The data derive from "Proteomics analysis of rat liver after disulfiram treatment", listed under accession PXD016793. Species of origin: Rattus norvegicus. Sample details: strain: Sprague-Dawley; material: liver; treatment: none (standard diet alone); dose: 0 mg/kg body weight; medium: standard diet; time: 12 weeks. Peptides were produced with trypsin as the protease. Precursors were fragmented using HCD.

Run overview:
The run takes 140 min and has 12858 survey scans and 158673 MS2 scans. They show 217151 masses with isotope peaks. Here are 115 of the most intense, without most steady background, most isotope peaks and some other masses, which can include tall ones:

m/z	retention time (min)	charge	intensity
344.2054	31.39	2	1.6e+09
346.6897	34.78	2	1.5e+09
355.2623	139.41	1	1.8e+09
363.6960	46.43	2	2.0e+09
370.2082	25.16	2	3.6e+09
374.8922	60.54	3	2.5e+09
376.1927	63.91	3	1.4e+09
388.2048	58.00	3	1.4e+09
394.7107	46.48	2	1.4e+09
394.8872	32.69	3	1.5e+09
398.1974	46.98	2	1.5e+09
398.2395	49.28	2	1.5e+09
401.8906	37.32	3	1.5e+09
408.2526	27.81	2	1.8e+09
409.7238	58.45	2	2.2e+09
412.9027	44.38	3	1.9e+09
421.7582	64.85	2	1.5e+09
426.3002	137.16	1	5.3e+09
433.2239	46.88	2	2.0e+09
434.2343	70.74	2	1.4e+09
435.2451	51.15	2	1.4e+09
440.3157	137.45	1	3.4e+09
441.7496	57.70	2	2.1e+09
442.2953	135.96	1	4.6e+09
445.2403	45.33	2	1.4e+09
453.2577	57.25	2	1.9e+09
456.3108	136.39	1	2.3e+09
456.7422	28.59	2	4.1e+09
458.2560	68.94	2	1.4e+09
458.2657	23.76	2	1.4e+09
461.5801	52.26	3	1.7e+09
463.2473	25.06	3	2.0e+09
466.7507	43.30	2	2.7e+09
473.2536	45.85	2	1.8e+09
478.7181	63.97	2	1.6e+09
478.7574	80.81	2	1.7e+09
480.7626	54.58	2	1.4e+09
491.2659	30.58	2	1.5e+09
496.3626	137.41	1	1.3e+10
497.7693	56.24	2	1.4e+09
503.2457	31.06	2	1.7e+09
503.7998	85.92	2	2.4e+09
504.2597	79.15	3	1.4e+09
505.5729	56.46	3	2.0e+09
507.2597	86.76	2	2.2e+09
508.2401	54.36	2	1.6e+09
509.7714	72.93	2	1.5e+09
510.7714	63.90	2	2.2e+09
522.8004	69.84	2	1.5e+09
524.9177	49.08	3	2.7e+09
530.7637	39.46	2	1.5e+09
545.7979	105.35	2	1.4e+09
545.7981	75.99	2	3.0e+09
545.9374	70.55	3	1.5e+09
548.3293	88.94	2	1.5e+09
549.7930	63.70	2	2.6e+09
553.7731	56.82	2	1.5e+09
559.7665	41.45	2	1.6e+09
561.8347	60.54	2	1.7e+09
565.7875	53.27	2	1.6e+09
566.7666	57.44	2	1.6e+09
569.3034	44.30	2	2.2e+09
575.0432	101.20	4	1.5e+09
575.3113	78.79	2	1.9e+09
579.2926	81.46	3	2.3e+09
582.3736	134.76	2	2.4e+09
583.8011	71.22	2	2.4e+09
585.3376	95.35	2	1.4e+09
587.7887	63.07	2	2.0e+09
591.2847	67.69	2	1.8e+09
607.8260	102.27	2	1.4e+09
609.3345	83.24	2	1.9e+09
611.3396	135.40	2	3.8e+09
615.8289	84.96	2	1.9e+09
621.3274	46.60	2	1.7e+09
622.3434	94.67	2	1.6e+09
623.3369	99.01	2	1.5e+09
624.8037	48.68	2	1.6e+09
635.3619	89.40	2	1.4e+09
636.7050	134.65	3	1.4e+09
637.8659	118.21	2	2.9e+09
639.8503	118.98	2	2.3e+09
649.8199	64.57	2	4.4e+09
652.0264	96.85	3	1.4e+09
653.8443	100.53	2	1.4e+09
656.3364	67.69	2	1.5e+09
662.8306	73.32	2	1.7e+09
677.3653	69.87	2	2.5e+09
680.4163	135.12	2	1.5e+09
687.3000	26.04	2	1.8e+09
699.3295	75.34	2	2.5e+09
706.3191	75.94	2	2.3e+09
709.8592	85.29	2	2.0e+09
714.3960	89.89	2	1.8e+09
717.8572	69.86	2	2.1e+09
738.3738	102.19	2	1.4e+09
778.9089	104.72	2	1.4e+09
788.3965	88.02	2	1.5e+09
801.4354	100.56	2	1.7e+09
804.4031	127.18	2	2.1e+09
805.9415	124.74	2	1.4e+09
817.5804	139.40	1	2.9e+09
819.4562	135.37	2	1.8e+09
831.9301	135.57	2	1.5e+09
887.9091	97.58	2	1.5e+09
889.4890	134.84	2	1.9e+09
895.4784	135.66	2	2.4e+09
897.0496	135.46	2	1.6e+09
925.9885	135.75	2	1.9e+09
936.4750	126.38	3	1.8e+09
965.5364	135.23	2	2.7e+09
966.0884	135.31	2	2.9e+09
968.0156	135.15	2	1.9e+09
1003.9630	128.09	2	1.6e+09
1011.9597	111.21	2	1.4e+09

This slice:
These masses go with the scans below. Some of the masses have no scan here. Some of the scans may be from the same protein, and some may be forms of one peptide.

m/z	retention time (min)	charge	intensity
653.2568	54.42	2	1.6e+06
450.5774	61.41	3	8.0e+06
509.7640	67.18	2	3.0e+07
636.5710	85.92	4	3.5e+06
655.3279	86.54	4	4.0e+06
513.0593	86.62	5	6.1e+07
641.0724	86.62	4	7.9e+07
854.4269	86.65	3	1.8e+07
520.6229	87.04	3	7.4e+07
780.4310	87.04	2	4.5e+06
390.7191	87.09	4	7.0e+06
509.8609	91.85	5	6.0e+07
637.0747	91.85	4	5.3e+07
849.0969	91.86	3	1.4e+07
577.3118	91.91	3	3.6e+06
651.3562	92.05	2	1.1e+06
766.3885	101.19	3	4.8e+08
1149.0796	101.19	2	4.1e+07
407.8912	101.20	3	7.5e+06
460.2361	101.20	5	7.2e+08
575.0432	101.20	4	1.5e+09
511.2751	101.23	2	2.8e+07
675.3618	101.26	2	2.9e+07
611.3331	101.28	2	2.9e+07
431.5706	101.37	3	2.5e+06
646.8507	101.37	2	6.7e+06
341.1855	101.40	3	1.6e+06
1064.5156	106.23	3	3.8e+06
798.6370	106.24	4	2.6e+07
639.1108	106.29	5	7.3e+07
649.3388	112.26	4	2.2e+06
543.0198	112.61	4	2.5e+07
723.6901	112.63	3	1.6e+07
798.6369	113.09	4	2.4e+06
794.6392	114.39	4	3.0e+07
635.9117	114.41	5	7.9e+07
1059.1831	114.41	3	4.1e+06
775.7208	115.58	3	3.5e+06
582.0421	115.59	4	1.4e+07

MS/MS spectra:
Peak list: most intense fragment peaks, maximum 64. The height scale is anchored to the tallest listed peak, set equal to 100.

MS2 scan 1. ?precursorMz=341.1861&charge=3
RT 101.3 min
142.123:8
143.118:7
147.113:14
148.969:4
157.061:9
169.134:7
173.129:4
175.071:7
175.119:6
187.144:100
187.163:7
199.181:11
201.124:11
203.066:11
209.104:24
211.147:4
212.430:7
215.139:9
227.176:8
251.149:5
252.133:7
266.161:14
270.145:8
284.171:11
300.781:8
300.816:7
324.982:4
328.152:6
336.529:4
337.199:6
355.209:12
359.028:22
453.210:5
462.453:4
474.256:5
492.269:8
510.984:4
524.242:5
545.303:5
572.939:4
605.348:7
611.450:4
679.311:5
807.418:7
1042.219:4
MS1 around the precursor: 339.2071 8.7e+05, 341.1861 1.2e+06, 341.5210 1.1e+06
Best candidate: TLSDLHAHK
Posterior probability: 99%
Protein: Hemoglobin subunit alpha-1/2 (Hba1, P01946) (or a close relative)
Peak labels: [(147.113, "y1+"), (187.144, "a2+"), (215.139, "b2+"), (266.161, "y2-H2O+"), (284.171, "y2+"), (337.199, "y3-H2O+"), (355.209, "y3+"), (453.210, "int(SDLH)"), (474.256, "y4-H2O+"), (492.269, "y4+"), (605.348, "y5+"), (807.418, "y7+")]

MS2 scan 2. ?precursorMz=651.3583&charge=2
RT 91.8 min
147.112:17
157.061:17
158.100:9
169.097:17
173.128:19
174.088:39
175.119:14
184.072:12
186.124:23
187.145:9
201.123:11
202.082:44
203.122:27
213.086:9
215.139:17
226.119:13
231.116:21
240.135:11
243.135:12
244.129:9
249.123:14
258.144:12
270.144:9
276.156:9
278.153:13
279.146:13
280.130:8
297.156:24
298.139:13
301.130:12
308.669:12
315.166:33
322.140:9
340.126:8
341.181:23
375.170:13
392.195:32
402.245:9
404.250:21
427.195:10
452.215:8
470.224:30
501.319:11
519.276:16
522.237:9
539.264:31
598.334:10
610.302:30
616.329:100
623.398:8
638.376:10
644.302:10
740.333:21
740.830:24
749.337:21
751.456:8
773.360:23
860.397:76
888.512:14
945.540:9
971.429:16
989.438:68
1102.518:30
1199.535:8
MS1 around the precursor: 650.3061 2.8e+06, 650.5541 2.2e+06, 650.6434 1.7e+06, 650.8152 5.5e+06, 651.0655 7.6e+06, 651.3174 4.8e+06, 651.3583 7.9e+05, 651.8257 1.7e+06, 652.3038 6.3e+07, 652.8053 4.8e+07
Best candidate: YHLHIHVLGGR
Posterior probability: 55%
Other possibilities: YHIHLHVLGGR 30%
These differ only by I and L, which have the same mass.
Protein: Adenosine 5'-monophosphoramidase HINT1 (Hint1, P62959)
Peak labels for the first candidate: [(175.119, "y1+"), (301.130, "b2+"), (402.245, "y4+"), (501.319, "y5+"), (638.376, "y6+"), (751.456, "y7+"), (888.512, "y8+")]

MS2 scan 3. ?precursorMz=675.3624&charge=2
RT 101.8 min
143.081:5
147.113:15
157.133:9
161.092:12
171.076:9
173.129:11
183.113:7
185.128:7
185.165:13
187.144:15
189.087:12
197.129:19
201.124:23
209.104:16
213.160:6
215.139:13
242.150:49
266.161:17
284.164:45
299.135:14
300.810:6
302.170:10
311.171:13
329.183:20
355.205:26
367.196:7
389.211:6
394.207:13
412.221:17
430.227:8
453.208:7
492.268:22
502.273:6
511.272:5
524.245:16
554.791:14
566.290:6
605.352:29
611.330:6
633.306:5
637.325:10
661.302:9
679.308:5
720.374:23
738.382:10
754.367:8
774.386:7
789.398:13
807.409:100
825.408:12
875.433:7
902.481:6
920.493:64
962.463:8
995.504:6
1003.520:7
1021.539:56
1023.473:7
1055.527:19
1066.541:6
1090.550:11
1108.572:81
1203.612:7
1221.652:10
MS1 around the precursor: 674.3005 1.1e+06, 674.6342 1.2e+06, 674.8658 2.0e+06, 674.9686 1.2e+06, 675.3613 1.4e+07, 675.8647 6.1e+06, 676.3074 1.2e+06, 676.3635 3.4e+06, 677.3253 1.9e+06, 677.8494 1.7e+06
Against scan 1, the neutral mass is about 328.17 Da heavier. Recurring here: that scan's y1+, y3+, y4+, y5+ and y7+.
Best candidate: GALSTLSDLHAHK
Posterior probability: 99%
Protein: Hemoglobin subunit alpha-1/2 (Hba1, P01946) (or a close relative)
Peak labels: [(147.113, "y1+"), (157.133, "int(AL-CO)"), (161.092, "int(ST-CO)"), (171.076, "int(ST-H2O)"), (173.129, "int(LS-CO)"), (183.113, "int(LS-H2O)"), (185.128, "int(AL)"), (187.144, "int(TL-CO)"), (189.087, "int(ST)"), (197.129, "int(TL-H2O)"), (201.124, "int(LS)"), (209.104, "int(HA)"), (215.139, "int(TL)"), (242.150, "b3+"), (266.161, "y2-H2O+"), (302.170, "int(LST)"), (311.171, "b4-H2O+"), (329.183, "b4+"), (355.205, "y3+"), (412.221, "b5-H2O+"), (430.227, "b5+"), (453.208, "int(SDLH)"), (492.268, "y4+"), (502.273, "y9-H2O++"), (511.272, "y9++"), (554.791, "y10++"), (605.352, "y5+"), (611.330, "y11++"), (720.374, "y6+"), (789.398, "y7-H2O+"), (807.409, "y7+"), (902.481, "y8-H2O+"), (920.493, "y8+"), (995.504, "b10+"), (1003.520, "y9-H2O+"), (1021.539, "y9+"), (1066.541, "b11+"), (1090.550, "y10-H2O+"), (1108.572, "y10+"), (1203.612, "b12+"), (1221.652, "y11+")]

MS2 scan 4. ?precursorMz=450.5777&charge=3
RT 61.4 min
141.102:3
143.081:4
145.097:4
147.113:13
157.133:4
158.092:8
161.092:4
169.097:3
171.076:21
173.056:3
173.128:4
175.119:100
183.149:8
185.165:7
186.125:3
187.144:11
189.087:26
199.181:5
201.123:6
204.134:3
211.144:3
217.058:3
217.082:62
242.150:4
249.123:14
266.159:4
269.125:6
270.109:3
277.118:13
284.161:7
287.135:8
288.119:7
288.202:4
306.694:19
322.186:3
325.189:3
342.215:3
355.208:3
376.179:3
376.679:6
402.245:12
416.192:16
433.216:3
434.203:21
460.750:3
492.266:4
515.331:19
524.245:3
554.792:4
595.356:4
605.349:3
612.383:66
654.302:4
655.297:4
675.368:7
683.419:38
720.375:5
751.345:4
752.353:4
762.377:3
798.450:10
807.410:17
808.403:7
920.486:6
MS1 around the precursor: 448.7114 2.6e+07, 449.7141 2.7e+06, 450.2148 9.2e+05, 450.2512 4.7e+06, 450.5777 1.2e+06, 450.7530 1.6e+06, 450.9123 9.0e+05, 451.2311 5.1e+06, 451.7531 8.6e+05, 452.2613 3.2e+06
The same neutral mass as scan 3, at another charge, but 40 min earlier. Shared peaks include scan 3's y1+, y3+, y4+, y5+, y6+, y7+, y8+ and y10++.
Best candidate: GALSTLSDLHAHK
Posterior probability: 90%
Protein: Hemoglobin subunit alpha-1/2 (Hba1, P01946) (or a close relative)
Peak labels: [(147.113, "y1+"), (242.150, "b3+"), (266.159, "y2-H2O+"), (355.208, "y3+"), (460.750, "y8++"), (492.266, "y4+"), (554.792, "y10++"), (605.349, "y5+"), (720.375, "y6+"), (807.410, "y7+"), (920.486, "y8+")]

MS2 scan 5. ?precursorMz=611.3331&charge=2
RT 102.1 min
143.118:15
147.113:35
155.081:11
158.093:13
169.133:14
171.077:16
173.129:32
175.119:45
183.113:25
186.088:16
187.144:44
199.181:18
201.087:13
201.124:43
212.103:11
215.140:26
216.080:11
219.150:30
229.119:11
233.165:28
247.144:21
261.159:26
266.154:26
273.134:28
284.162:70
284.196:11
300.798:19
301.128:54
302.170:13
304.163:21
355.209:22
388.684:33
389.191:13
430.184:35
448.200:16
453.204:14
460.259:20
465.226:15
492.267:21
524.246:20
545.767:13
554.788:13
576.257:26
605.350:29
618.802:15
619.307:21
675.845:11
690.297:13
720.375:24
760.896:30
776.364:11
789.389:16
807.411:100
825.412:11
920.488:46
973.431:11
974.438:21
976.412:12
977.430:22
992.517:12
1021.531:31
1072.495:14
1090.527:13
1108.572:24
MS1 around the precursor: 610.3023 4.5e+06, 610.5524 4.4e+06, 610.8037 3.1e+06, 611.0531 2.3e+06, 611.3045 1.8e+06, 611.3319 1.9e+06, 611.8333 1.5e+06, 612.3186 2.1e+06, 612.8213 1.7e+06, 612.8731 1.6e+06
Against scan 3, the neutral mass is about 128.06 Da lighter. The two peak together, so the shorter may have broken off the longer in the ion source. Shared peaks include that scan's y4+, y5+, y6+, y7+, y8+, y9+, y10+ and y10++. Moved by the same mass: that scan's b4+ to 201.124 (b2+ here), b5+ to 302.170 (b3+ here).
Best candidate: LSTLSDLHAHK
Posterior probability: 99%
Protein: Hemoglobin subunit alpha-1/2 (Hba1, P01946) (or a close relative)
Peak labels: [(147.113, "y1+"), (173.129, "a2+"), (183.113, "b2-H2O+"), (201.124, "b2+"), (284.162, "b3-H2O+"), (302.170, "b3+"), (355.209, "y3+"), (492.267, "y4+"), (554.788, "y10++"), (605.350, "y5+"), (720.375, "y6+"), (789.389, "y7-H2O+"), (807.411, "y7+"), (920.488, "y8+"), (1021.531, "y9+"), (1108.572, "y10+")]

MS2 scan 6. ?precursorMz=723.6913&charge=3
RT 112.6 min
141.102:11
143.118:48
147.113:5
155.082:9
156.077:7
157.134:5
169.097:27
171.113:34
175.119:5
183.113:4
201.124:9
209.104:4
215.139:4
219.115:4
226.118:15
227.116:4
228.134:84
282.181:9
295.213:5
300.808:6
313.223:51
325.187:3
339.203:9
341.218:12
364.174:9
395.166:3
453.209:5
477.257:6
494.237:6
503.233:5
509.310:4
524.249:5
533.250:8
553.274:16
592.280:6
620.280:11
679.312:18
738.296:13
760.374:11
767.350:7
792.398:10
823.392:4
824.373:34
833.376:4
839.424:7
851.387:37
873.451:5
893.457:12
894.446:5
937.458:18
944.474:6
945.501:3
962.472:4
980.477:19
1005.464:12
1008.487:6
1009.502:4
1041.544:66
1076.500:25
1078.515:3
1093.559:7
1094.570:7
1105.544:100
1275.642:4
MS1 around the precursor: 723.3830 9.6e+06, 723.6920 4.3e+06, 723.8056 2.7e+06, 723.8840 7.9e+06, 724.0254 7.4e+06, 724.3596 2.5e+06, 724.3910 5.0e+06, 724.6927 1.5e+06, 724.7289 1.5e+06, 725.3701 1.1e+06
Best candidate: AADHVEDLPGALSTLSDLHAH
Posterior probability: 99%
Protein: Hemoglobin subunit alpha-1/2 (Hba1, P01946) (or a close relative)
Peak labels: [(156.077, "y1+"), (209.104, "y2-H2O+"), (226.118, "int(PGA)"), (227.116, "y2+"), (339.203, "int(LPGA)"), (364.174, "y3+"), (395.166, "b4+"), (453.209, "int(SDLH)"), (477.257, "y4+"), (494.237, "b5+"), (503.233, "b10++"), (592.280, "y5+"), (679.312, "y6+"), (738.296, "b7+"), (792.398, "y7+"), (823.392, "a8+"), (833.376, "b8-H2O+"), (851.387, "b8+"), (893.457, "y8+"), (894.446, "b18-H2O++"), (962.472, "y9-H2O+"), (980.477, "y9+"), (1005.464, "b10+"), (1076.500, "b11+"), (1093.559, "y10+"), (1094.570, "y10+ M+1")]

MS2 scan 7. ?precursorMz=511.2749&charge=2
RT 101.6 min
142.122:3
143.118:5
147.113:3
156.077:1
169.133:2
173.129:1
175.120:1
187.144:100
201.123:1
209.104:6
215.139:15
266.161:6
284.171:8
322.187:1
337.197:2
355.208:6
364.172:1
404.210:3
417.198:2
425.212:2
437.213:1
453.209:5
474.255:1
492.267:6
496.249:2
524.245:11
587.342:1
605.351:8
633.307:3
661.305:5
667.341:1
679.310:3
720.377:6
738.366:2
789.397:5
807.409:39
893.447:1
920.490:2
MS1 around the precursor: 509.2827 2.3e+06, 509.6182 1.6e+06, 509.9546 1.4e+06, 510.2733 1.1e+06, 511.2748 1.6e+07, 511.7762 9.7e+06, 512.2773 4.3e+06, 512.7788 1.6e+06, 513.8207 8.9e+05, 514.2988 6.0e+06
The same neutral mass as scan 1, in a different charge state and at about the same time. The peaks in common include scan 1's b2+, y1+, y2+, y3+, y4+, y5+ and y7+.
Best candidate: TLSDLHAHK
Posterior probability: 99%
Protein: Hemoglobin subunit alpha-1/2 (Hba1, P01946) (or a close relative)
Peak labels: [(147.113, "y1+"), (173.129, "int(LS-CO)"), (187.144, "a2+"), (201.123, "int(LS)"), (209.104, "int(HA)"), (215.139, "b2+"), (266.161, "y2-H2O+"), (284.171, "y2+"), (322.187, "int(LHA)"), (337.197, "y3-H2O+"), (355.208, "y3+"), (404.210, "y7++"), (417.198, "b4+"), (437.213, "int(DLHA)"), (453.209, "int(SDLH)"), (474.255, "y4-H2O+"), (492.267, "y4+"), (605.351, "y5+"), (667.341, "b6+"), (720.377, "y6+"), (789.397, "y7-H2O+"), (807.409, "y7+"), (920.490, "y8+")]

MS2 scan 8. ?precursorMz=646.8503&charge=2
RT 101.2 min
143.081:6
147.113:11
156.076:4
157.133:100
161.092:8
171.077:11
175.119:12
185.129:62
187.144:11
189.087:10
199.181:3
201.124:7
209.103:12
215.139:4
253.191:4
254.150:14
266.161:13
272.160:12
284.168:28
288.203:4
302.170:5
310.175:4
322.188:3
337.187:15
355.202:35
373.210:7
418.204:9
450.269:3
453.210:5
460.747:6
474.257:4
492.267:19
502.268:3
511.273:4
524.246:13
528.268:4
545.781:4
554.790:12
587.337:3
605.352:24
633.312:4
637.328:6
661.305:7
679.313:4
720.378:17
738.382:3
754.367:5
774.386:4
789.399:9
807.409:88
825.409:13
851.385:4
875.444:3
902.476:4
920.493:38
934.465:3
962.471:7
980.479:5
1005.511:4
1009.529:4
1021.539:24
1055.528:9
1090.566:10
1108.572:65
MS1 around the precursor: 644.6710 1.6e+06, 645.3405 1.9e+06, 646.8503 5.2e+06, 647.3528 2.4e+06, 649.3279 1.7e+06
Compared with scan 3, this peptide measures about 57.02 Da lighter. Recurring here: that scan's y5+, y6+, y7+, y8+, y9+, y9++, y10+ and y10++. Shifted by that mass: that scan's b3+ to 185.129 (b2+ here), b4+ to 272.160 (b3+ here), b5+ to 373.210 (b4+ here), b11+ to 1009.529 (b10+ here).
Best candidate: ALSTLSDLHAHK
Posterior probability: 99%
Protein: Hemoglobin subunit alpha-1/2 (Hba1, P01946) (or a close relative)
Peak labels: [(147.113, "y1+"), (157.133, "a2+"), (161.092, "int(ST-CO)"), (171.077, "int(ST-H2O)"), (185.129, "b2+"), (187.144, "int(TL-CO)"), (189.087, "int(ST)"), (201.124, "int(LS)"), (209.103, "int(HA)"), (215.139, "int(TL)"), (254.150, "b3-H2O+"), (266.161, "y2-H2O+"), (272.160, "b3+"), (284.168, "y2+"), (302.170, "int(LST)"), (322.188, "int(LHA)"), (373.210, "b4+"), (453.210, "int(SDLH)"), (460.747, "y8++"), (474.257, "y4-H2O+"), (492.267, "y4+"), (502.268, "y9-H2O++"), (511.273, "y9++"), (545.781, "y10-H2O++"), (554.790, "y10++"), (605.352, "y5+"), (720.378, "y6+"), (789.399, "y7-H2O+"), (807.409, "y7+"), (902.476, "y8-H2O+"), (920.493, "y8+"), (1009.529, "b10+"), (1021.539, "y9+"), (1090.566, "y10-H2O+"), (1108.572, "y10+")]

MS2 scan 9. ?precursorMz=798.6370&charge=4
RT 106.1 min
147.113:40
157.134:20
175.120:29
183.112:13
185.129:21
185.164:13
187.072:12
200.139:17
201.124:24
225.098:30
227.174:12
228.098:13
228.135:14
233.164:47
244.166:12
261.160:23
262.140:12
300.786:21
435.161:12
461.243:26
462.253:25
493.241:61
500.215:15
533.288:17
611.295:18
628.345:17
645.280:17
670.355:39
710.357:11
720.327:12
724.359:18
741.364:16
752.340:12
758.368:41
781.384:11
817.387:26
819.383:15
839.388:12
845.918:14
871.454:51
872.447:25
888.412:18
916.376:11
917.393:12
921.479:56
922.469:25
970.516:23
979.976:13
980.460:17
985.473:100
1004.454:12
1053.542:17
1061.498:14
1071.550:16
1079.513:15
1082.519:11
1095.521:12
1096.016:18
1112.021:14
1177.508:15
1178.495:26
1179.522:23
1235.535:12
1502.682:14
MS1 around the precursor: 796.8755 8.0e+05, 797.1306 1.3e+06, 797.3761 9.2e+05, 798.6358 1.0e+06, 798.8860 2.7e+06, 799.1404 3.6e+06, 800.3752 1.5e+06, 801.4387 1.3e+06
Best candidate: FLSHC[Carbamidomethyl]LLVTLAC[Carbamidomethyl]HHPGDFTPAM[Oxidation]HASLDK
Posterior probability: 99%
Protein: Hemoglobin subunit alpha-1/2 (Hba1, P01946) (or a close relative)
Peak labels: [(147.113, "y1+"), (157.134, "int(LA-CO)"), (183.112, "int(LS-H2O)"), (185.129, "int(LA)"), (201.124, "int(LS)"), (225.098, "int(SH)"), (227.174, "int(LL)"), (233.164, "a2+"), (261.160, "b2+"), (262.140, "y2+"), (461.243, "y9-CH4SO++"), (462.253, "y4+"), (493.241, "y9++"), (533.288, "y5+"), (628.345, "b11++"), (645.280, "b5+"), (670.355, "y6+"), (758.368, "b6+"), (817.387, "y7+"), (871.454, "b7+"), (888.412, "y8+"), (921.479, "y9-CH4SO+"), (922.469, "b16++"), (970.516, "b8+"), (979.976, "b17++"), (985.473, "y9+"), (1004.454, "y18++"), (1053.542, "b9-H2O+"), (1071.550, "b9+"), (1502.682, "y14+")]

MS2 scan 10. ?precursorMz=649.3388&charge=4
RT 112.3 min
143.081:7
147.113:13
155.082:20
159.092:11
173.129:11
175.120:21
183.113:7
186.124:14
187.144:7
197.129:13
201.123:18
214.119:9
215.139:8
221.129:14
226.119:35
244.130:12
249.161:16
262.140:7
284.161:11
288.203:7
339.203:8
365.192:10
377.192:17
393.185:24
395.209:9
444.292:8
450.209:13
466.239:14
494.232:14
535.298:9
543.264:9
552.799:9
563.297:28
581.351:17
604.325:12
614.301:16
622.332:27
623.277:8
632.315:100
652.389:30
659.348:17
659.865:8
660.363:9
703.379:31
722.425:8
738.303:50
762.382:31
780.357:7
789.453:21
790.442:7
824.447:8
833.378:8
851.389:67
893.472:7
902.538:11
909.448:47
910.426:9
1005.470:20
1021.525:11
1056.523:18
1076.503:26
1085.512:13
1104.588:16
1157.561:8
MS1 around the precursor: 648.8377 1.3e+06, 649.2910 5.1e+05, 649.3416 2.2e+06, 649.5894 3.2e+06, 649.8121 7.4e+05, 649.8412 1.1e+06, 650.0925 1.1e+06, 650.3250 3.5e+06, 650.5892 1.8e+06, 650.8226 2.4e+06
Against scan 6, this peptide measures about 425.27 Da heavier. Shared peaks include that scan's b5+, b7+, b8+, b10+ and b11+. Moved by the same mass: scan 6's y1+ to 581.351 (y4+ here), y2+ to 652.389 (y5+ here), y3+ to 789.453 (y6+ here), y4+ to 902.538 (y7+ here), y6+ to 1104.588 (y9+ here).
Best candidate: AADHVEDLPGALSTLSDLHAHK[Formyl]LR
Posterior probability: 90%
Protein: Hemoglobin subunit alpha-1/2 (Hba1, P01946) (or a close relative)
Peak labels: [(143.081, "b2+"), (175.120, "y1+"), (226.119, "int(PGA)"), (288.203, "y2+"), (339.203, "int(LPGA)"), (365.192, "int(AHK[Formyl])"), (444.292, "y3+"), (466.239, "a5+"), (494.232, "b5+"), (552.799, "y9++"), (581.351, "y4+"), (623.277, "b6+"), (652.389, "y5+"), (659.865, "y11++"), (660.363, "y11++ M+1"), (703.379, "y12++"), (738.303, "b7+"), (789.453, "y6+"), (833.378, "b8-H2O+"), (851.389, "b8+"), (902.538, "y7+"), (1005.470, "b10+"), (1076.503, "b11+"), (1104.588, "y9+")]

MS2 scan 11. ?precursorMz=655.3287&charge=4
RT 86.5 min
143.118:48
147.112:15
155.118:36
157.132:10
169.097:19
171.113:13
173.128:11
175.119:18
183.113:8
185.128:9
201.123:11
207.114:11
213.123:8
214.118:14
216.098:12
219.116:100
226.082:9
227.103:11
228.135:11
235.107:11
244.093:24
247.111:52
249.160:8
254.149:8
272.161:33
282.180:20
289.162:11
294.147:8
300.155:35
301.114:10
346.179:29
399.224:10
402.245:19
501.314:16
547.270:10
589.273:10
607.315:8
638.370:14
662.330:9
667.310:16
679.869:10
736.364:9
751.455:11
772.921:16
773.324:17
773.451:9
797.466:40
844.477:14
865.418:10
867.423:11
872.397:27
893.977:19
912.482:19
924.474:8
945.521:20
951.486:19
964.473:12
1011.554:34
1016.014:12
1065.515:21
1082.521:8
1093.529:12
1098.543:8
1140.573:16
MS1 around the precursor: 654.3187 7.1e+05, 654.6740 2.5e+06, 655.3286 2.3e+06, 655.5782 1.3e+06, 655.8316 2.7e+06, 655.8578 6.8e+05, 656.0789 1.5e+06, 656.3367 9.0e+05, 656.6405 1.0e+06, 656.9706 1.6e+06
Best candidate: M[Oxidation]VVNEGADGGQSVYHIH[Carbamidomethyl]LHVLGGR
Posterior probability: 75%
Other possibilities: M[Oxidation]VVNEGADGGQSVYH[Carbamidomethyl]IHLHVLGGR 15%
These differ only in where the modification sits.
Protein: Adenosine 5'-monophosphoramidase HINT1 (Hint1, P62959)
Peak labels for the first candidate: [(175.119, "y1+"), (183.113, "b2-CH4SO+"), (219.116, "a2+"), (228.135, "int(LGG)"), (244.093, "int(GAD)"), (247.111, "b2+"), (282.180, "b3-CH4SO+"), (289.162, "y3+"), (301.114, "int(NEG)"), (346.179, "b3+"), (399.224, "y10+++"), (402.245, "y4+"), (501.314, "y5+"), (638.370, "y6+"), (679.869, "y11++"), (751.455, "y7+"), (772.921, "y13++"), (893.977, "y16++"), (945.521, "y8+"), (951.486, "y17++")]

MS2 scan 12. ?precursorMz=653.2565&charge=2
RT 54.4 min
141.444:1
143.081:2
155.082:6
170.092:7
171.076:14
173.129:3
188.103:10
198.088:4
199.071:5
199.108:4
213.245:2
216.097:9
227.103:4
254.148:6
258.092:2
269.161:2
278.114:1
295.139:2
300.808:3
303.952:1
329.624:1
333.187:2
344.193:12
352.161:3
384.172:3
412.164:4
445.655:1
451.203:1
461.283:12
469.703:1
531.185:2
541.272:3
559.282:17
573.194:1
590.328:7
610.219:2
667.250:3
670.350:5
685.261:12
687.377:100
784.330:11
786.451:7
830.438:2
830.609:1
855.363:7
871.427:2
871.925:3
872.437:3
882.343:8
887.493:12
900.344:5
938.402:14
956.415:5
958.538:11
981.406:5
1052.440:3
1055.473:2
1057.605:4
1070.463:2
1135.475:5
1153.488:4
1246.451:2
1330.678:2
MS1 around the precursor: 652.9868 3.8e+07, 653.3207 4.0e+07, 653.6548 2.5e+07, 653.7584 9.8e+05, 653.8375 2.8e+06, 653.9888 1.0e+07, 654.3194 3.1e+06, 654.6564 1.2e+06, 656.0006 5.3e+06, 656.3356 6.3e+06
Best candidate: YSAPC[Carbamidomethyl]STDYGNA
Posterior probability: 50%
Protein: Alpha-2-macroglobulin (A2m, P06238), if the peptide is right
Peak labels: [(882.343, "b8+")]

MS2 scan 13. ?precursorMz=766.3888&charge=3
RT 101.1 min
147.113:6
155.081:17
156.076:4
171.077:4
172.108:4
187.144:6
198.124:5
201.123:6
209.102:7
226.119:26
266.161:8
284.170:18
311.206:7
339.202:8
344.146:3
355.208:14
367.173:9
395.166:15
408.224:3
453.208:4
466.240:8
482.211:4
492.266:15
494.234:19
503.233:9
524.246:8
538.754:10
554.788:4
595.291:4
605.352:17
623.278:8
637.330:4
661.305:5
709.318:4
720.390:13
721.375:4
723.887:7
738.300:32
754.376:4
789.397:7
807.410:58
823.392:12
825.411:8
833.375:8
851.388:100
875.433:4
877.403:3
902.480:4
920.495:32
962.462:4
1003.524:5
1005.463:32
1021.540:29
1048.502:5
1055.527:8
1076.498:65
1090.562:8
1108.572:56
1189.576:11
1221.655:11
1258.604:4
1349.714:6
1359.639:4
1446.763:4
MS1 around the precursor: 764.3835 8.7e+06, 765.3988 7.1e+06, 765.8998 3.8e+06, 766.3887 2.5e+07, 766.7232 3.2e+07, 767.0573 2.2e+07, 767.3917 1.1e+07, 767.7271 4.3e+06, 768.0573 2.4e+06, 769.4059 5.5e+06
Compared with scan 6, this peptide measures about 128.09 Da heavier. Shared peaks include that scan's b4+, b5+, b7+, b8+, b10+, b10++ and b11+. Moved by the same mass: scan 6's y1+ to 284.170 (y2+ here), y2+ to 355.208 (y3+ here), y3+ to 492.266 (y4+ here), y4+ to 605.352 (y5+ here), y6+ to 807.410 (y7+ here).
Best candidate: AADHVEDLPGALSTLSDLHAHK
Posterior probability: 99%
Protein: Hemoglobin subunit alpha-1/2 (Hba1, P01946) (or a close relative)
Peak labels: [(147.113, "y1+"), (155.081, "int(PG)"), (201.123, "int(LS)"), (209.102, "int(HA)"), (226.119, "int(PGA)"), (266.161, "y2-H2O+"), (284.170, "y2+"), (339.202, "int(LPGA)"), (344.146, "int(VED)"), (355.208, "y3+"), (367.173, "a4+"), (395.166, "b4+"), (453.208, "int(SDLH)"), (466.240, "a5+"), (492.266, "y4+"), (494.234, "b5+"), (503.233, "b10++"), (538.754, "b11++"), (554.788, "y10++"), (595.291, "b12++"), (605.352, "y5+"), (623.278, "b6+"), (723.887, "y14++"), (738.300, "b7+"), (789.397, "b16++"), (807.410, "y7+"), (823.392, "a8+"), (833.375, "b8-H2O+"), (851.388, "b8+"), (920.495, "y8+"), (1003.524, "y9-H2O+"), (1005.463, "b10+"), (1021.540, "y9+"), (1048.502, "a11+"), (1076.498, "b11+"), (1090.562, "y10-H2O+"), (1108.572, "y10+"), (1189.576, "b12+"), (1221.655, "y11+"), (1258.604, "b13-H2O+"), (1349.714, "y13+"), (1359.639, "b14-H2O+"), (1446.763, "y14+")]

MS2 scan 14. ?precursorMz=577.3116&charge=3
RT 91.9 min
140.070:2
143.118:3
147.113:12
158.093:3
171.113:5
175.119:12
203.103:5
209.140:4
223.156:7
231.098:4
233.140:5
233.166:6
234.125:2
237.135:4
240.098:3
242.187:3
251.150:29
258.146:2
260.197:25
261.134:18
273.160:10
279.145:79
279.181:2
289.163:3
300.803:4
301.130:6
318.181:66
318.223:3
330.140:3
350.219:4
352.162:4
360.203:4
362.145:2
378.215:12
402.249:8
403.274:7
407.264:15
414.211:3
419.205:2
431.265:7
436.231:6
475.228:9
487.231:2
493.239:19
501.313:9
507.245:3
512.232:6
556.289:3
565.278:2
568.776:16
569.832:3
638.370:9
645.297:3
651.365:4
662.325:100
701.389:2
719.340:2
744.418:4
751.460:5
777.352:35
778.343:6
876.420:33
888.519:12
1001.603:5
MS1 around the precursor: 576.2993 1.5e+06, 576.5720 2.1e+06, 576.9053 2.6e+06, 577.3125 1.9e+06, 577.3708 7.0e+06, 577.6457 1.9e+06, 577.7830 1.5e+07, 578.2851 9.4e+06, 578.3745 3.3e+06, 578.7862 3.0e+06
Best candidate: GGQSVYHIHLHVLGGR
Posterior probability: 90%
Protein: Adenosine 5'-monophosphoramidase HINT1 (Hint1, P62959)
Peak labels: [(158.093, "y1-NH3+"), (175.119, "y1+"), (289.163, "y3+"), (330.140, "b4+"), (402.249, "y4+"), (501.313, "y5+"), (569.832, "y10++"), (638.370, "y6+"), (651.365, "y11++"), (744.418, "y13++"), (751.460, "y7+"), (888.519, "y8+"), (1001.603, "y9+")]

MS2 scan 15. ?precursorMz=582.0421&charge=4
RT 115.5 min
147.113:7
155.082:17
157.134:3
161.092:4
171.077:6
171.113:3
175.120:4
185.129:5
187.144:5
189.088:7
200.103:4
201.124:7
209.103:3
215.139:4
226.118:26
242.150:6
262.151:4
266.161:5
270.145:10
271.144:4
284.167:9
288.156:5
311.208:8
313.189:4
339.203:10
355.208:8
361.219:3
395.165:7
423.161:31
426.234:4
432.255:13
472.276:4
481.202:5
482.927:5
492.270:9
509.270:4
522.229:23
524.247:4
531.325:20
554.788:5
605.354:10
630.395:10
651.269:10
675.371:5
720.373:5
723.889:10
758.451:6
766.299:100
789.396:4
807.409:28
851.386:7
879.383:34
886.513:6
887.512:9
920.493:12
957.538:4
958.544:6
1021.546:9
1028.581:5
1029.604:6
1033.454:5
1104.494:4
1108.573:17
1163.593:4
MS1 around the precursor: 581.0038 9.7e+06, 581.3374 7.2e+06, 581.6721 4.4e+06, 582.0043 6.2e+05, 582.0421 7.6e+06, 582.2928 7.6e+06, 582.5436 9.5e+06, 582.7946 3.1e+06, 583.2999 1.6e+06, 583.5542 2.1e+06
Against scan 13, the neutral mass is about 27.99 Da heavier. Recurring here: that scan's y4+, y5+, y7+, y8+, y9+, y10+, y10++ and y14++. Moved by the same mass: scan 13's b4+ to 423.161, b5+ to 522.229, b6+ to 651.269, b7+ to 766.299, b8+ to 879.383.
Best candidate: [Formyl]-AADHVEDLPGALSTLSDLHAHK
Posterior probability: 85%
Protein: Hemoglobin subunit alpha-1/2 (Hba1, P01946) (or a close relative)
Peak labels: [(147.113, "y1+"), (155.082, "int(PG)"), (157.134, "int(AL-CO)"), (161.092, "int(ST-CO)"), (171.077, "b2+"), (185.129, "int(AL)"), (187.144, "int(TL-CO)"), (189.088, "int(ST)"), (201.124, "int(LS)"), (209.103, "int(HA)"), (215.139, "int(TL)"), (226.118, "int(PGA)"), (242.150, "int(GAL)"), (266.161, "y2-H2O+"), (284.167, "y2+"), (339.203, "int(LPGA)"), (355.208, "y3+"), (395.165, "a4+"), (423.161, "b4+"), (426.234, "int(PGALS)"), (481.202, "int(DHVE)"), (482.927, "y14+++"), (492.270, "y4+"), (522.229, "b5+"), (554.788, "y10++"), (605.354, "y5+"), (651.269, "b6+"), (675.371, "y13++"), (720.373, "y6+"), (723.889, "y14++"), (766.299, "b7+"), (789.396, "y7-H2O+"), (807.409, "y7+"), (851.386, "a8+"), (879.383, "b8+"), (920.493, "y8+"), (1021.546, "y9+"), (1033.454, "b10+"), (1104.494, "b11+"), (1108.573, "y10+")]

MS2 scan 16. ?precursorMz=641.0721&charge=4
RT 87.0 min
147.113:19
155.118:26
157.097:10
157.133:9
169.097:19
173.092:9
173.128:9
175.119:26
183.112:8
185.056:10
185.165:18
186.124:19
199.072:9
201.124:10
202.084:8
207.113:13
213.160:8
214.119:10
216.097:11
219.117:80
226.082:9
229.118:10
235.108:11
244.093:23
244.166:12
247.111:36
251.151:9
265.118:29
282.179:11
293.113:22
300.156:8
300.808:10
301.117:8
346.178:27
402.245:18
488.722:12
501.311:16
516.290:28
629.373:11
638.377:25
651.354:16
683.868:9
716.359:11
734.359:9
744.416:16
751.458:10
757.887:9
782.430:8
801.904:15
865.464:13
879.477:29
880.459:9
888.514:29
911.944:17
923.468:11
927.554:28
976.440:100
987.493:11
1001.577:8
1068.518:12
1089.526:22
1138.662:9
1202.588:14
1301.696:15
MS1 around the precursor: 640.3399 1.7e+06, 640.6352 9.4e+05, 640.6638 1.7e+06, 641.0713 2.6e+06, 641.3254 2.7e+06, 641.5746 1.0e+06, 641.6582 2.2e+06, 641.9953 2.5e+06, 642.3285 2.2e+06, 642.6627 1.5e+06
Compared with scan 14, this peptide measures about 831.35 Da heavier. Recurring here: scan 14's y1+, y4+, y5+, y6+, y7+, y8+, y11++ and y13++.
Best candidate: M[Oxidation]VVNEGADGGQSVYHIHLHVLGGR
Posterior probability: 99%
Protein: Adenosine 5'-monophosphoramidase HINT1 (Hint1, P62959)
Peak labels: [(175.119, "y1+"), (183.112, "b2-CH4SO+"), (219.117, "a2+"), (244.093, "int(GAD)"), (247.111, "b2+"), (282.179, "b3-CH4SO+"), (346.178, "b3+"), (402.245, "y4+"), (501.311, "y5+"), (638.377, "y6+"), (651.354, "y11++"), (744.416, "y13++"), (751.458, "y7+"), (865.464, "y16++"), (888.514, "y8+"), (1138.662, "y10+")]

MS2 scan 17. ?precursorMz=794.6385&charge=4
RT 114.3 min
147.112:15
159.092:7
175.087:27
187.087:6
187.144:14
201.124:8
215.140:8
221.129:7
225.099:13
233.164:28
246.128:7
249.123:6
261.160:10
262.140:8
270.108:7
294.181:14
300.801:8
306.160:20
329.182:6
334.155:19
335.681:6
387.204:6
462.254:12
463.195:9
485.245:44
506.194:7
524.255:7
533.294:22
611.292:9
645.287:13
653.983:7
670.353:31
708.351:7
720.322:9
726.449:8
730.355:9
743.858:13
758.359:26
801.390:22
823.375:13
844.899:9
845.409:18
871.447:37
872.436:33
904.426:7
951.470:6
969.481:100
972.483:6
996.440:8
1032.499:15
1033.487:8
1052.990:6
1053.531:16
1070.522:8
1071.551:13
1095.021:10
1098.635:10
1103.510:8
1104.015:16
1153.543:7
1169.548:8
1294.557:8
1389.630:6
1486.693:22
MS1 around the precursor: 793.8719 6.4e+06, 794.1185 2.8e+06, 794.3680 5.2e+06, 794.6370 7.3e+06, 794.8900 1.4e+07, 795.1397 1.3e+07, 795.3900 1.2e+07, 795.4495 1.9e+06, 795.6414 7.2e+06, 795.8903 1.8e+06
Relative to scan 9, this peptide measures about 15.99 Da lighter. Recurring here: scan 9's b6+, b7+, b9+, y1+, y2+, y4+, y5+ and y6+. Moved by the same mass, divided by the ion's charge: that scan's y7+ to 801.390, y8+ to 872.436, y9+ to 969.481, y14+ to 1486.693, y18++ to 996.440.
Best candidate: FLSHC[Carbamidomethyl]LLVTLAC[Carbamidomethyl]HHPGDFTPAMHASLDK
Posterior probability: 99%
Protein: Hemoglobin subunit alpha-1/2 (Hba1, P01946) (or a close relative)
Peak labels: [(147.112, "y1+"), (187.144, "int(TL-CO)"), (201.124, "int(LS)"), (215.140, "int(TL)"), (221.129, "int(FT-CO)"), (225.099, "int(SH)"), (233.164, "a2+"), (249.123, "int(FT)"), (261.160, "b2+"), (262.140, "y2+"), (270.108, "int(PGD)"), (335.681, "y6++"), (387.204, "int(C[Carbamidomethyl]LL)"), (462.254, "y4+"), (485.245, "b4+"), (506.194, "int(AC[Carbamidomethyl]HH)"), (533.294, "y5+"), (645.287, "b5+"), (670.353, "y6+"), (708.351, "b12++"), (743.858, "y14++"), (758.359, "b6+"), (801.390, "y7+"), (845.409, "b14++"), (871.447, "b7+"), (872.436, "y8+"), (951.470, "y9-H2O+"), (969.481, "y9+"), (996.440, "y18++"), (1052.990, "y19++"), (1070.522, "y10+"), (1071.551, "b9+"), (1095.021, "b19-H2O++"), (1103.510, "y20++"), (1104.015, "b19++"), (1389.630, "y13+"), (1486.693, "y14+")]

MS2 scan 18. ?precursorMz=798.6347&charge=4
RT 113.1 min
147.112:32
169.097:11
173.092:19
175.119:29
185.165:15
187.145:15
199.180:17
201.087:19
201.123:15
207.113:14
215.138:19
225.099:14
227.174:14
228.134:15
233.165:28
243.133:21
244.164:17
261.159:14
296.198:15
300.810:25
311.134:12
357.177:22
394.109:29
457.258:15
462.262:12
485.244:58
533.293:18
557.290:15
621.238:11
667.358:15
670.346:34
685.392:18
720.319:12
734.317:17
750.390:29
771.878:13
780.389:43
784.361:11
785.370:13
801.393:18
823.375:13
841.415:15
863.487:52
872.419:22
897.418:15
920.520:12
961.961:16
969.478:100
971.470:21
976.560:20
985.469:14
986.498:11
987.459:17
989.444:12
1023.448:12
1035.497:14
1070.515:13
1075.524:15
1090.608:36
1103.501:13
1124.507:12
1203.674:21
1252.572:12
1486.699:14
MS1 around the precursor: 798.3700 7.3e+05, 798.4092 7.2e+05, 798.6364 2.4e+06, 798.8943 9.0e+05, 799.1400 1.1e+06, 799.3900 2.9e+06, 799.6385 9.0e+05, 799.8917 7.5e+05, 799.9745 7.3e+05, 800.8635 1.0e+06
Best candidate: FLSH[Oxidation]C[Carbamidomethyl]LLVTLAC[Carbamidomethyl]HHPGDFTPAMHASLDK
Posterior probability: 40%
Protein: Hemoglobin subunit alpha-1/2 (Hba1, P01946) (or a close relative), if the peptide is right
Peak labels: [(147.112, "y1+"), (233.165, "a2+"), (261.159, "b2+"), (462.262, "y4+"), (485.244, "y9++"), (533.293, "y5+"), (670.346, "y6+"), (784.361, "y7-NH3+"), (801.393, "y7+"), (872.419, "y8+"), (969.478, "y9+"), (986.498, "b8+"), (987.459, "y18-H2O++"), (1070.515, "y10+"), (1103.501, "y20++"), (1252.572, "b22-H2O++"), (1486.699, "y14+")]

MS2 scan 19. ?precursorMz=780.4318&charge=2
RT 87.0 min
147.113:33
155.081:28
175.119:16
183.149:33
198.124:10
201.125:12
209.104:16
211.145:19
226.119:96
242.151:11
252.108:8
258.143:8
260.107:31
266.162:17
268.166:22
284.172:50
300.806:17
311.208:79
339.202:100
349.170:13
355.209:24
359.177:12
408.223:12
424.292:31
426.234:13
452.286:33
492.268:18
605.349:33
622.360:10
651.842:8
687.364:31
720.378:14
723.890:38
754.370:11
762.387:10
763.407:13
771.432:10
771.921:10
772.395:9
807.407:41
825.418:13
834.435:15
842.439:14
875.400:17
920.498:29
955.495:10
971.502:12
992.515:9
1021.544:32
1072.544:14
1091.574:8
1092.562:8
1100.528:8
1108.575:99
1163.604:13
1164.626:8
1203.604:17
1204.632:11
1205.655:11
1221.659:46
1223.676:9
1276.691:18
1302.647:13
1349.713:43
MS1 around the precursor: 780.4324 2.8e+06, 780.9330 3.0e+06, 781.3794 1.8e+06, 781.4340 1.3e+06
Relative to scan 4, this peptide measures about 210.14 Da heavier. The peaks in common include that scan's y1+, y3+, y4+, y5+, y6+, y7+ and y8+. Moved by the same mass: scan 4's b3+ to 452.286 (b5+ here).
Best candidate: LPGALSTLSDLHAHK
Posterior probability: 99%
Protein: Hemoglobin subunit alpha-1/2 (Hba1, P01946) (or a close relative)
Peak labels: [(147.113, "y1+"), (155.081, "int(PG)"), (183.149, "a2+"), (201.125, "int(LS)"), (209.104, "int(HA)"), (211.145, "b2+"), (226.119, "int(PGA)"), (242.151, "int(GAL)"), (266.162, "y2-H2O+"), (268.166, "b3+"), (284.172, "y2+"), (311.208, "a4+"), (339.202, "b4+"), (355.209, "y3+"), (424.292, "a5+"), (426.234, "int(PGALS)"), (452.286, "b5+"), (492.268, "y4+"), (605.349, "y5+"), (622.360, "b7-H2O+"), (720.378, "y6+"), (723.890, "y14++"), (771.432, "parent-H2O++"), (771.921, "parent-NH3++"), (807.407, "y7+"), (920.498, "y8+"), (1021.544, "y9+"), (1108.575, "y10+"), (1204.632, "y11-NH3+"), (1205.655, "b12+"), (1221.659, "y11+"), (1276.691, "b13+"), (1349.713, "y13+")]

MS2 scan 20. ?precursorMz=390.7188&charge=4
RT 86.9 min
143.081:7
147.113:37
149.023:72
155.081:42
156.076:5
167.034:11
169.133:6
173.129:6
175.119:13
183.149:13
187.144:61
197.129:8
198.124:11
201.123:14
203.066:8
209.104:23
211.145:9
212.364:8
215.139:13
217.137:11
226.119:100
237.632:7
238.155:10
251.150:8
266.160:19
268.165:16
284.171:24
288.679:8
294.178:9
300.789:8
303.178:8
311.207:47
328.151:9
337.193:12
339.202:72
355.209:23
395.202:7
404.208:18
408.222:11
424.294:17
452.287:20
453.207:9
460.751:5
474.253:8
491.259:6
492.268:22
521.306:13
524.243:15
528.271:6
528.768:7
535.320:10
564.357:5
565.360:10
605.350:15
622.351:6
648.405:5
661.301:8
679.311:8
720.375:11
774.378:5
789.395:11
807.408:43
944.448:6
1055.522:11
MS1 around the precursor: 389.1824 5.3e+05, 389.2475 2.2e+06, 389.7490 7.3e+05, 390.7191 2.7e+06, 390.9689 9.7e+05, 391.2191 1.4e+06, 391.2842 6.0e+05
The same neutral mass as scan 19, at another charge and at about the same time. Shared peaks include that scan's b5+, y1+, y2+, y3+, y4+, y5+, y6+ and y7+.
Best candidate: LPGALSTLSDLHAHK
Posterior probability: 99%
Protein: Hemoglobin subunit alpha-1/2 (Hba1, P01946) (or a close relative)
Peak labels: [(147.113, "y1+"), (183.149, "a2+"), (211.145, "b2+"), (226.119, "int(PGA)"), (266.160, "y2-H2O+"), (268.165, "b3+"), (284.171, "y2+"), (303.178, "y5++"), (311.207, "a4+"), (339.202, "b4+"), (355.209, "y3+"), (395.202, "y7-H2O++"), (404.208, "y7++"), (424.294, "a5+"), (452.287, "b5+"), (453.207, "int(SDLH)"), (460.751, "y8++"), (492.268, "y4+"), (521.306, "b6-H2O+"), (605.350, "y5+"), (622.351, "b7-H2O+"), (720.375, "y6+"), (789.395, "y7-H2O+"), (807.408, "y7+")]

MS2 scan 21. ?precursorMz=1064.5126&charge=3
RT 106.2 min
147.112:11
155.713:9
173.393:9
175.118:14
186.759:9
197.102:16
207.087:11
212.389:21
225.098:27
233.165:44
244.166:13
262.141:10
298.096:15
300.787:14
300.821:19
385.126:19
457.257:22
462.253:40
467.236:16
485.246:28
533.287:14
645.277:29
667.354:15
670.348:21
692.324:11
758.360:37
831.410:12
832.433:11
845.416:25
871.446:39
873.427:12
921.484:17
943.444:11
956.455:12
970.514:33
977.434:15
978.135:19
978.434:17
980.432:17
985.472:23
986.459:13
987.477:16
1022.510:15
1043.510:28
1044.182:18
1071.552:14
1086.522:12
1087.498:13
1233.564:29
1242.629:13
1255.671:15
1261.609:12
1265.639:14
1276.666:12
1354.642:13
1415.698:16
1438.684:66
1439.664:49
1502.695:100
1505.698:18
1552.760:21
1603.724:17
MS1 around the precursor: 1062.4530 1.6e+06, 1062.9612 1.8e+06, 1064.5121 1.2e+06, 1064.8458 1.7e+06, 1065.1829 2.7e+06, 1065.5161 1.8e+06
Same neutral mass as scan 9, at another charge and at about the same time. Recurring here: that scan's b9+, y1+, y2+, y4+, y5+, y6+, y9+ and y14+.
Best candidate: FLSHC[Carbamidomethyl]LLVTLAC[Carbamidomethyl]HHPGDFTPAM[Oxidation]HASLDK
Posterior probability: 99%
Protein: Hemoglobin subunit alpha-1/2 (Hba1, P01946) (or a close relative)
Peak labels: [(147.112, "y1+"), (197.102, "int(SH-CO)"), (207.087, "int(SH-H2O)"), (225.098, "int(SH)"), (233.165, "a2+"), (262.141, "y2+"), (298.096, "int(HC[Carbamidomethyl])"), (385.126, "int(SHC[Carbamidomethyl])"), (462.253, "y4+"), (467.236, "b4-H2O+"), (485.246, "b4+"), (533.287, "y5+"), (645.277, "b5+"), (670.348, "y6+"), (758.360, "b6+"), (845.416, "b14++"), (871.446, "b7+"), (970.514, "b8+"), (985.472, "y9+"), (1071.552, "b9+"), (1086.522, "y10+"), (1233.564, "y11+"), (1255.671, "b11+"), (1261.609, "b22++"), (1415.698, "b12+"), (1438.684, "y14-CH4SO+"), (1502.695, "y14+"), (1552.760, "b13+")]

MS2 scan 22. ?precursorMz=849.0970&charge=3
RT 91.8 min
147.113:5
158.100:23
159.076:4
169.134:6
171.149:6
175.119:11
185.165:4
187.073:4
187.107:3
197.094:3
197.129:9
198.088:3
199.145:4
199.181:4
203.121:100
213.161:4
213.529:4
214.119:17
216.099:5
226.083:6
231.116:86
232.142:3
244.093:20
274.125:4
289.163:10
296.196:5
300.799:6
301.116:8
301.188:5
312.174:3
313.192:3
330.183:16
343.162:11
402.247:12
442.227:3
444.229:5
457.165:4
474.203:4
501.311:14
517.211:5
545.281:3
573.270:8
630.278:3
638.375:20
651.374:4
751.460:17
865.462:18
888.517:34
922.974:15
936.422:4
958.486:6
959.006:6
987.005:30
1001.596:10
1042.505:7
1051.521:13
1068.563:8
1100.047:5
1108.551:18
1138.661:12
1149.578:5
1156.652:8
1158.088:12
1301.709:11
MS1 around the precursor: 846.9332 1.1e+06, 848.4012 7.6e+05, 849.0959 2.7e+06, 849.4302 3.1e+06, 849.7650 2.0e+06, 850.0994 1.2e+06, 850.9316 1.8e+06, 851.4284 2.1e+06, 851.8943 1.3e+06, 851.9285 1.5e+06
Compared with scan 16, this peptide measures about 15.99 Da lighter. The peaks in common include scan 16's y1+, y4+, y5+, y6+, y7+, y8+, y10+ and y16++. Moved by the same mass: scan 16's b2+ to 231.116, b3+ to 330.183.
Best candidate: MVVNEGADGGQSVYHIHLHVLGGR
Posterior probability: 99%
Protein: Adenosine 5'-monophosphoramidase HINT1 (Hint1, P62959)
Peak labels: [(159.076, "int(EG-CO)"), (171.149, "int(VV-CO)"), (175.119, "y1+"), (185.165, "int(VL-CO)"), (187.073, "int(EG)"), (187.107, "int(SV)"), (198.088, "int(QS-H2O)"), (199.145, "int(VV)"), (203.121, "a2+"), (213.161, "int(VL)"), (214.119, "int(VN)"), (216.099, "int(QS)"), (226.083, "int(NE-H2O)"), (231.116, "b2+"), (232.142, "y2+"), (244.093, "int(NE)"), (289.163, "y3+"), (301.116, "int(NEG)"), (312.174, "b3-H2O+"), (330.183, "b3+"), (343.162, "int(VNE)"), (402.247, "y4+"), (442.227, "int(VVNE)"), (444.229, "b4+"), (501.311, "y5+"), (573.270, "b5+"), (638.375, "y6+"), (651.374, "y11++"), (751.460, "y7+"), (865.462, "y16++"), (888.517, "y8+"), (922.974, "y17++"), (958.486, "y18++"), (987.005, "y19++"), (1001.596, "y9+"), (1042.505, "y20-H2O++"), (1051.521, "y20++"), (1100.047, "y21-NH3++"), (1108.551, "y21++"), (1138.661, "y10+"), (1149.578, "y22-NH3++"), (1158.088, "y22++"), (1301.709, "y11+")]

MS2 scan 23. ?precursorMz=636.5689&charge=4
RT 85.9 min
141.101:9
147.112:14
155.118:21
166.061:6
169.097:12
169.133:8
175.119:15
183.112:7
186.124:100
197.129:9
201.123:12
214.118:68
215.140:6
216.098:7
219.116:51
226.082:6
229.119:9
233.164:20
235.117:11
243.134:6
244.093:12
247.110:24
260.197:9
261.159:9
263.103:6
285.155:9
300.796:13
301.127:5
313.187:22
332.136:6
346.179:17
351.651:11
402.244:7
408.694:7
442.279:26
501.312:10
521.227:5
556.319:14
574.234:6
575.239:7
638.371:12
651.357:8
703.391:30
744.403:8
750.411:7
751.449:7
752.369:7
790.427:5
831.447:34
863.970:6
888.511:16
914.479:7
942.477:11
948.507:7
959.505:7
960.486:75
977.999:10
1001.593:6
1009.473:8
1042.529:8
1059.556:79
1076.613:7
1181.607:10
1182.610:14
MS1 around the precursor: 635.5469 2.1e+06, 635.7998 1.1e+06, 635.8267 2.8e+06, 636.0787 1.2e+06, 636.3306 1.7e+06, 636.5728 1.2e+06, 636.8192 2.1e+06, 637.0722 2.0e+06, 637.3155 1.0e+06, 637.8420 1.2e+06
Relative to scan 16, the neutral mass is about 18.01 Da lighter. Recurring here: that scan's b3+, y1+, y4+, y5+, y6+, y7+, y8+ and y11++.
Best candidate: M[Oxidation]VVNEGAD[Dehydrated]GGQSVYHIHLHVLGGR
Posterior probability: 75%
Protein: Adenosine 5'-monophosphoramidase HINT1 (Hint1, P62959), if the peptide is right
Peak labels: [(175.119, "y1+"), (183.112, "b2-CH4SO+"), (219.116, "a2+"), (226.082, "int(GAD[Dehydrated])"), (247.110, "b2+"), (313.187, "int(VVN)"), (346.179, "b3+"), (402.244, "y4+"), (501.312, "y5+"), (638.371, "y6+"), (651.357, "y11++"), (751.449, "y7+"), (752.369, "b21+++"), (888.511, "y8+"), (977.999, "y19++"), (1001.593, "y9+"), (1042.529, "y20++")]

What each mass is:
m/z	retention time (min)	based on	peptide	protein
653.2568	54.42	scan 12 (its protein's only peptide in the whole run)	YSAPC[Carbamidomethyl]STDYGNA (uncertain)	A2m, if the peptide is right (rests on one peptide)
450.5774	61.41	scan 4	GALSTLSDLHAHK	Hba1 (or a close relative)
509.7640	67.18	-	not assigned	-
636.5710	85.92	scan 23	M[Oxidation]VVNEGAD[Dehydrated]GGQSVYHIHLHVLGGR (uncertain)	Hint1, if the peptide is right
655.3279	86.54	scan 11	M[Oxidation]VVNEGADGGQSVYHIH[Carbamidomethyl]LHVLGGR (site uncertain)	Hint1
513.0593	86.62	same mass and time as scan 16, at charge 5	M[Oxidation]VVNEGADGGQSVYHIHLHVLGGR	Hint1
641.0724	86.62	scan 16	M[Oxidation]VVNEGADGGQSVYHIHLHVLGGR	Hint1
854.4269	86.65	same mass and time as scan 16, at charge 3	M[Oxidation]VVNEGADGGQSVYHIHLHVLGGR	Hint1
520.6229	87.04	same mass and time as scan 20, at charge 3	LPGALSTLSDLHAHK	Hba1 (or a close relative)
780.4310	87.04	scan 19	LPGALSTLSDLHAHK	Hba1 (or a close relative)
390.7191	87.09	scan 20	LPGALSTLSDLHAHK	Hba1 (or a close relative)
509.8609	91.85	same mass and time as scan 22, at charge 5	MVVNEGADGGQSVYHIHLHVLGGR	Hint1
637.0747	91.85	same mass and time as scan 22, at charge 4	MVVNEGADGGQSVYHIHLHVLGGR	Hint1
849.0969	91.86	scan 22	MVVNEGADGGQSVYHIHLHVLGGR	Hint1
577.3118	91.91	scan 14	GGQSVYHIHLHVLGGR	Hint1
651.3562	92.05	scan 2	YHLHIHVLGGR (I or L uncertain)	Hint1
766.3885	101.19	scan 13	AADHVEDLPGALSTLSDLHAHK	Hba1 (or a close relative)
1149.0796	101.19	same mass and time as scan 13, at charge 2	AADHVEDLPGALSTLSDLHAHK	Hba1 (or a close relative)
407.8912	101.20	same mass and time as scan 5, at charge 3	LSTLSDLHAHK	Hba1 (or a close relative)
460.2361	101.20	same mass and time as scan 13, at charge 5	AADHVEDLPGALSTLSDLHAHK	Hba1 (or a close relative)
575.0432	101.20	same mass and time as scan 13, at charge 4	AADHVEDLPGALSTLSDLHAHK	Hba1 (or a close relative)
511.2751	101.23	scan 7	TLSDLHAHK	Hba1 (or a close relative)
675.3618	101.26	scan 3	GALSTLSDLHAHK	Hba1 (or a close relative)
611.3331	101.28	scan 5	LSTLSDLHAHK	Hba1 (or a close relative)
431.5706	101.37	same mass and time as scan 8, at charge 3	ALSTLSDLHAHK	Hba1 (or a close relative)
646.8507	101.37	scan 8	ALSTLSDLHAHK	Hba1 (or a close relative)
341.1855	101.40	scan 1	TLSDLHAHK	Hba1 (or a close relative)
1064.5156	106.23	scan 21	FLSHC[Carbamidomethyl]LLVTLAC[Carbamidomethyl]HHPGDFTPAM[Oxidation]HASLDK	Hba1 (or a close relative)
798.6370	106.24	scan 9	FLSHC[Carbamidomethyl]LLVTLAC[Carbamidomethyl]HHPGDFTPAM[Oxidation]HASLDK	Hba1 (or a close relative)
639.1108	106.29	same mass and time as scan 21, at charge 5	FLSHC[Carbamidomethyl]LLVTLAC[Carbamidomethyl]HHPGDFTPAM[Oxidation]HASLDK	Hba1 (or a close relative)
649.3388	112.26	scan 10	AADHVEDLPGALSTLSDLHAHK[Formyl]LR	Hba1 (or a close relative)
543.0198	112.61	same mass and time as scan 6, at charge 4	AADHVEDLPGALSTLSDLHAH	Hba1 (or a close relative)
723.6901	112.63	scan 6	AADHVEDLPGALSTLSDLHAH	Hba1 (or a close relative)
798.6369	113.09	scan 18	FLSH[Oxidation]C[Carbamidomethyl]LLVTLAC[Carbamidomethyl]HHPGDFTPAMHASLDK (only a guess)	Hba1 (or a close relative), if the peptide is right
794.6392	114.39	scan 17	FLSHC[Carbamidomethyl]LLVTLAC[Carbamidomethyl]HHPGDFTPAMHASLDK	Hba1 (or a close relative)
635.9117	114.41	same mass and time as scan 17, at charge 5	FLSHC[Carbamidomethyl]LLVTLAC[Carbamidomethyl]HHPGDFTPAMHASLDK	Hba1 (or a close relative)
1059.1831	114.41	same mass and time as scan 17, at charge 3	FLSHC[Carbamidomethyl]LLVTLAC[Carbamidomethyl]HHPGDFTPAMHASLDK	Hba1 (or a close relative)
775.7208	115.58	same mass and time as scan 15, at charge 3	[Formyl]-AADHVEDLPGALSTLSDLHAHK	Hba1 (or a close relative)
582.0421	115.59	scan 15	[Formyl]-AADHVEDLPGALSTLSDLHAHK	Hba1 (or a close relative)

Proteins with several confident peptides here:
- Scans 1, 3, 4, 5, 6, 7, 8, 9, 10, 13, 15, 17, 19, 20 and 21: 9 peptides of Hemoglobin subunit alpha-1/2 (Hba1, P01946). These scans cover residues 70-93 and 101-128 of its 142 residues. Scan 18 may belong here too.
- Scans 2, 11, 14, 16 and 22: 3 peptides of Adenosine 5'-monophosphoramidase HINT1 (Hint1, P62959). These scans cover residues 96-119 of its 126 residues. Scan 23 may belong here too.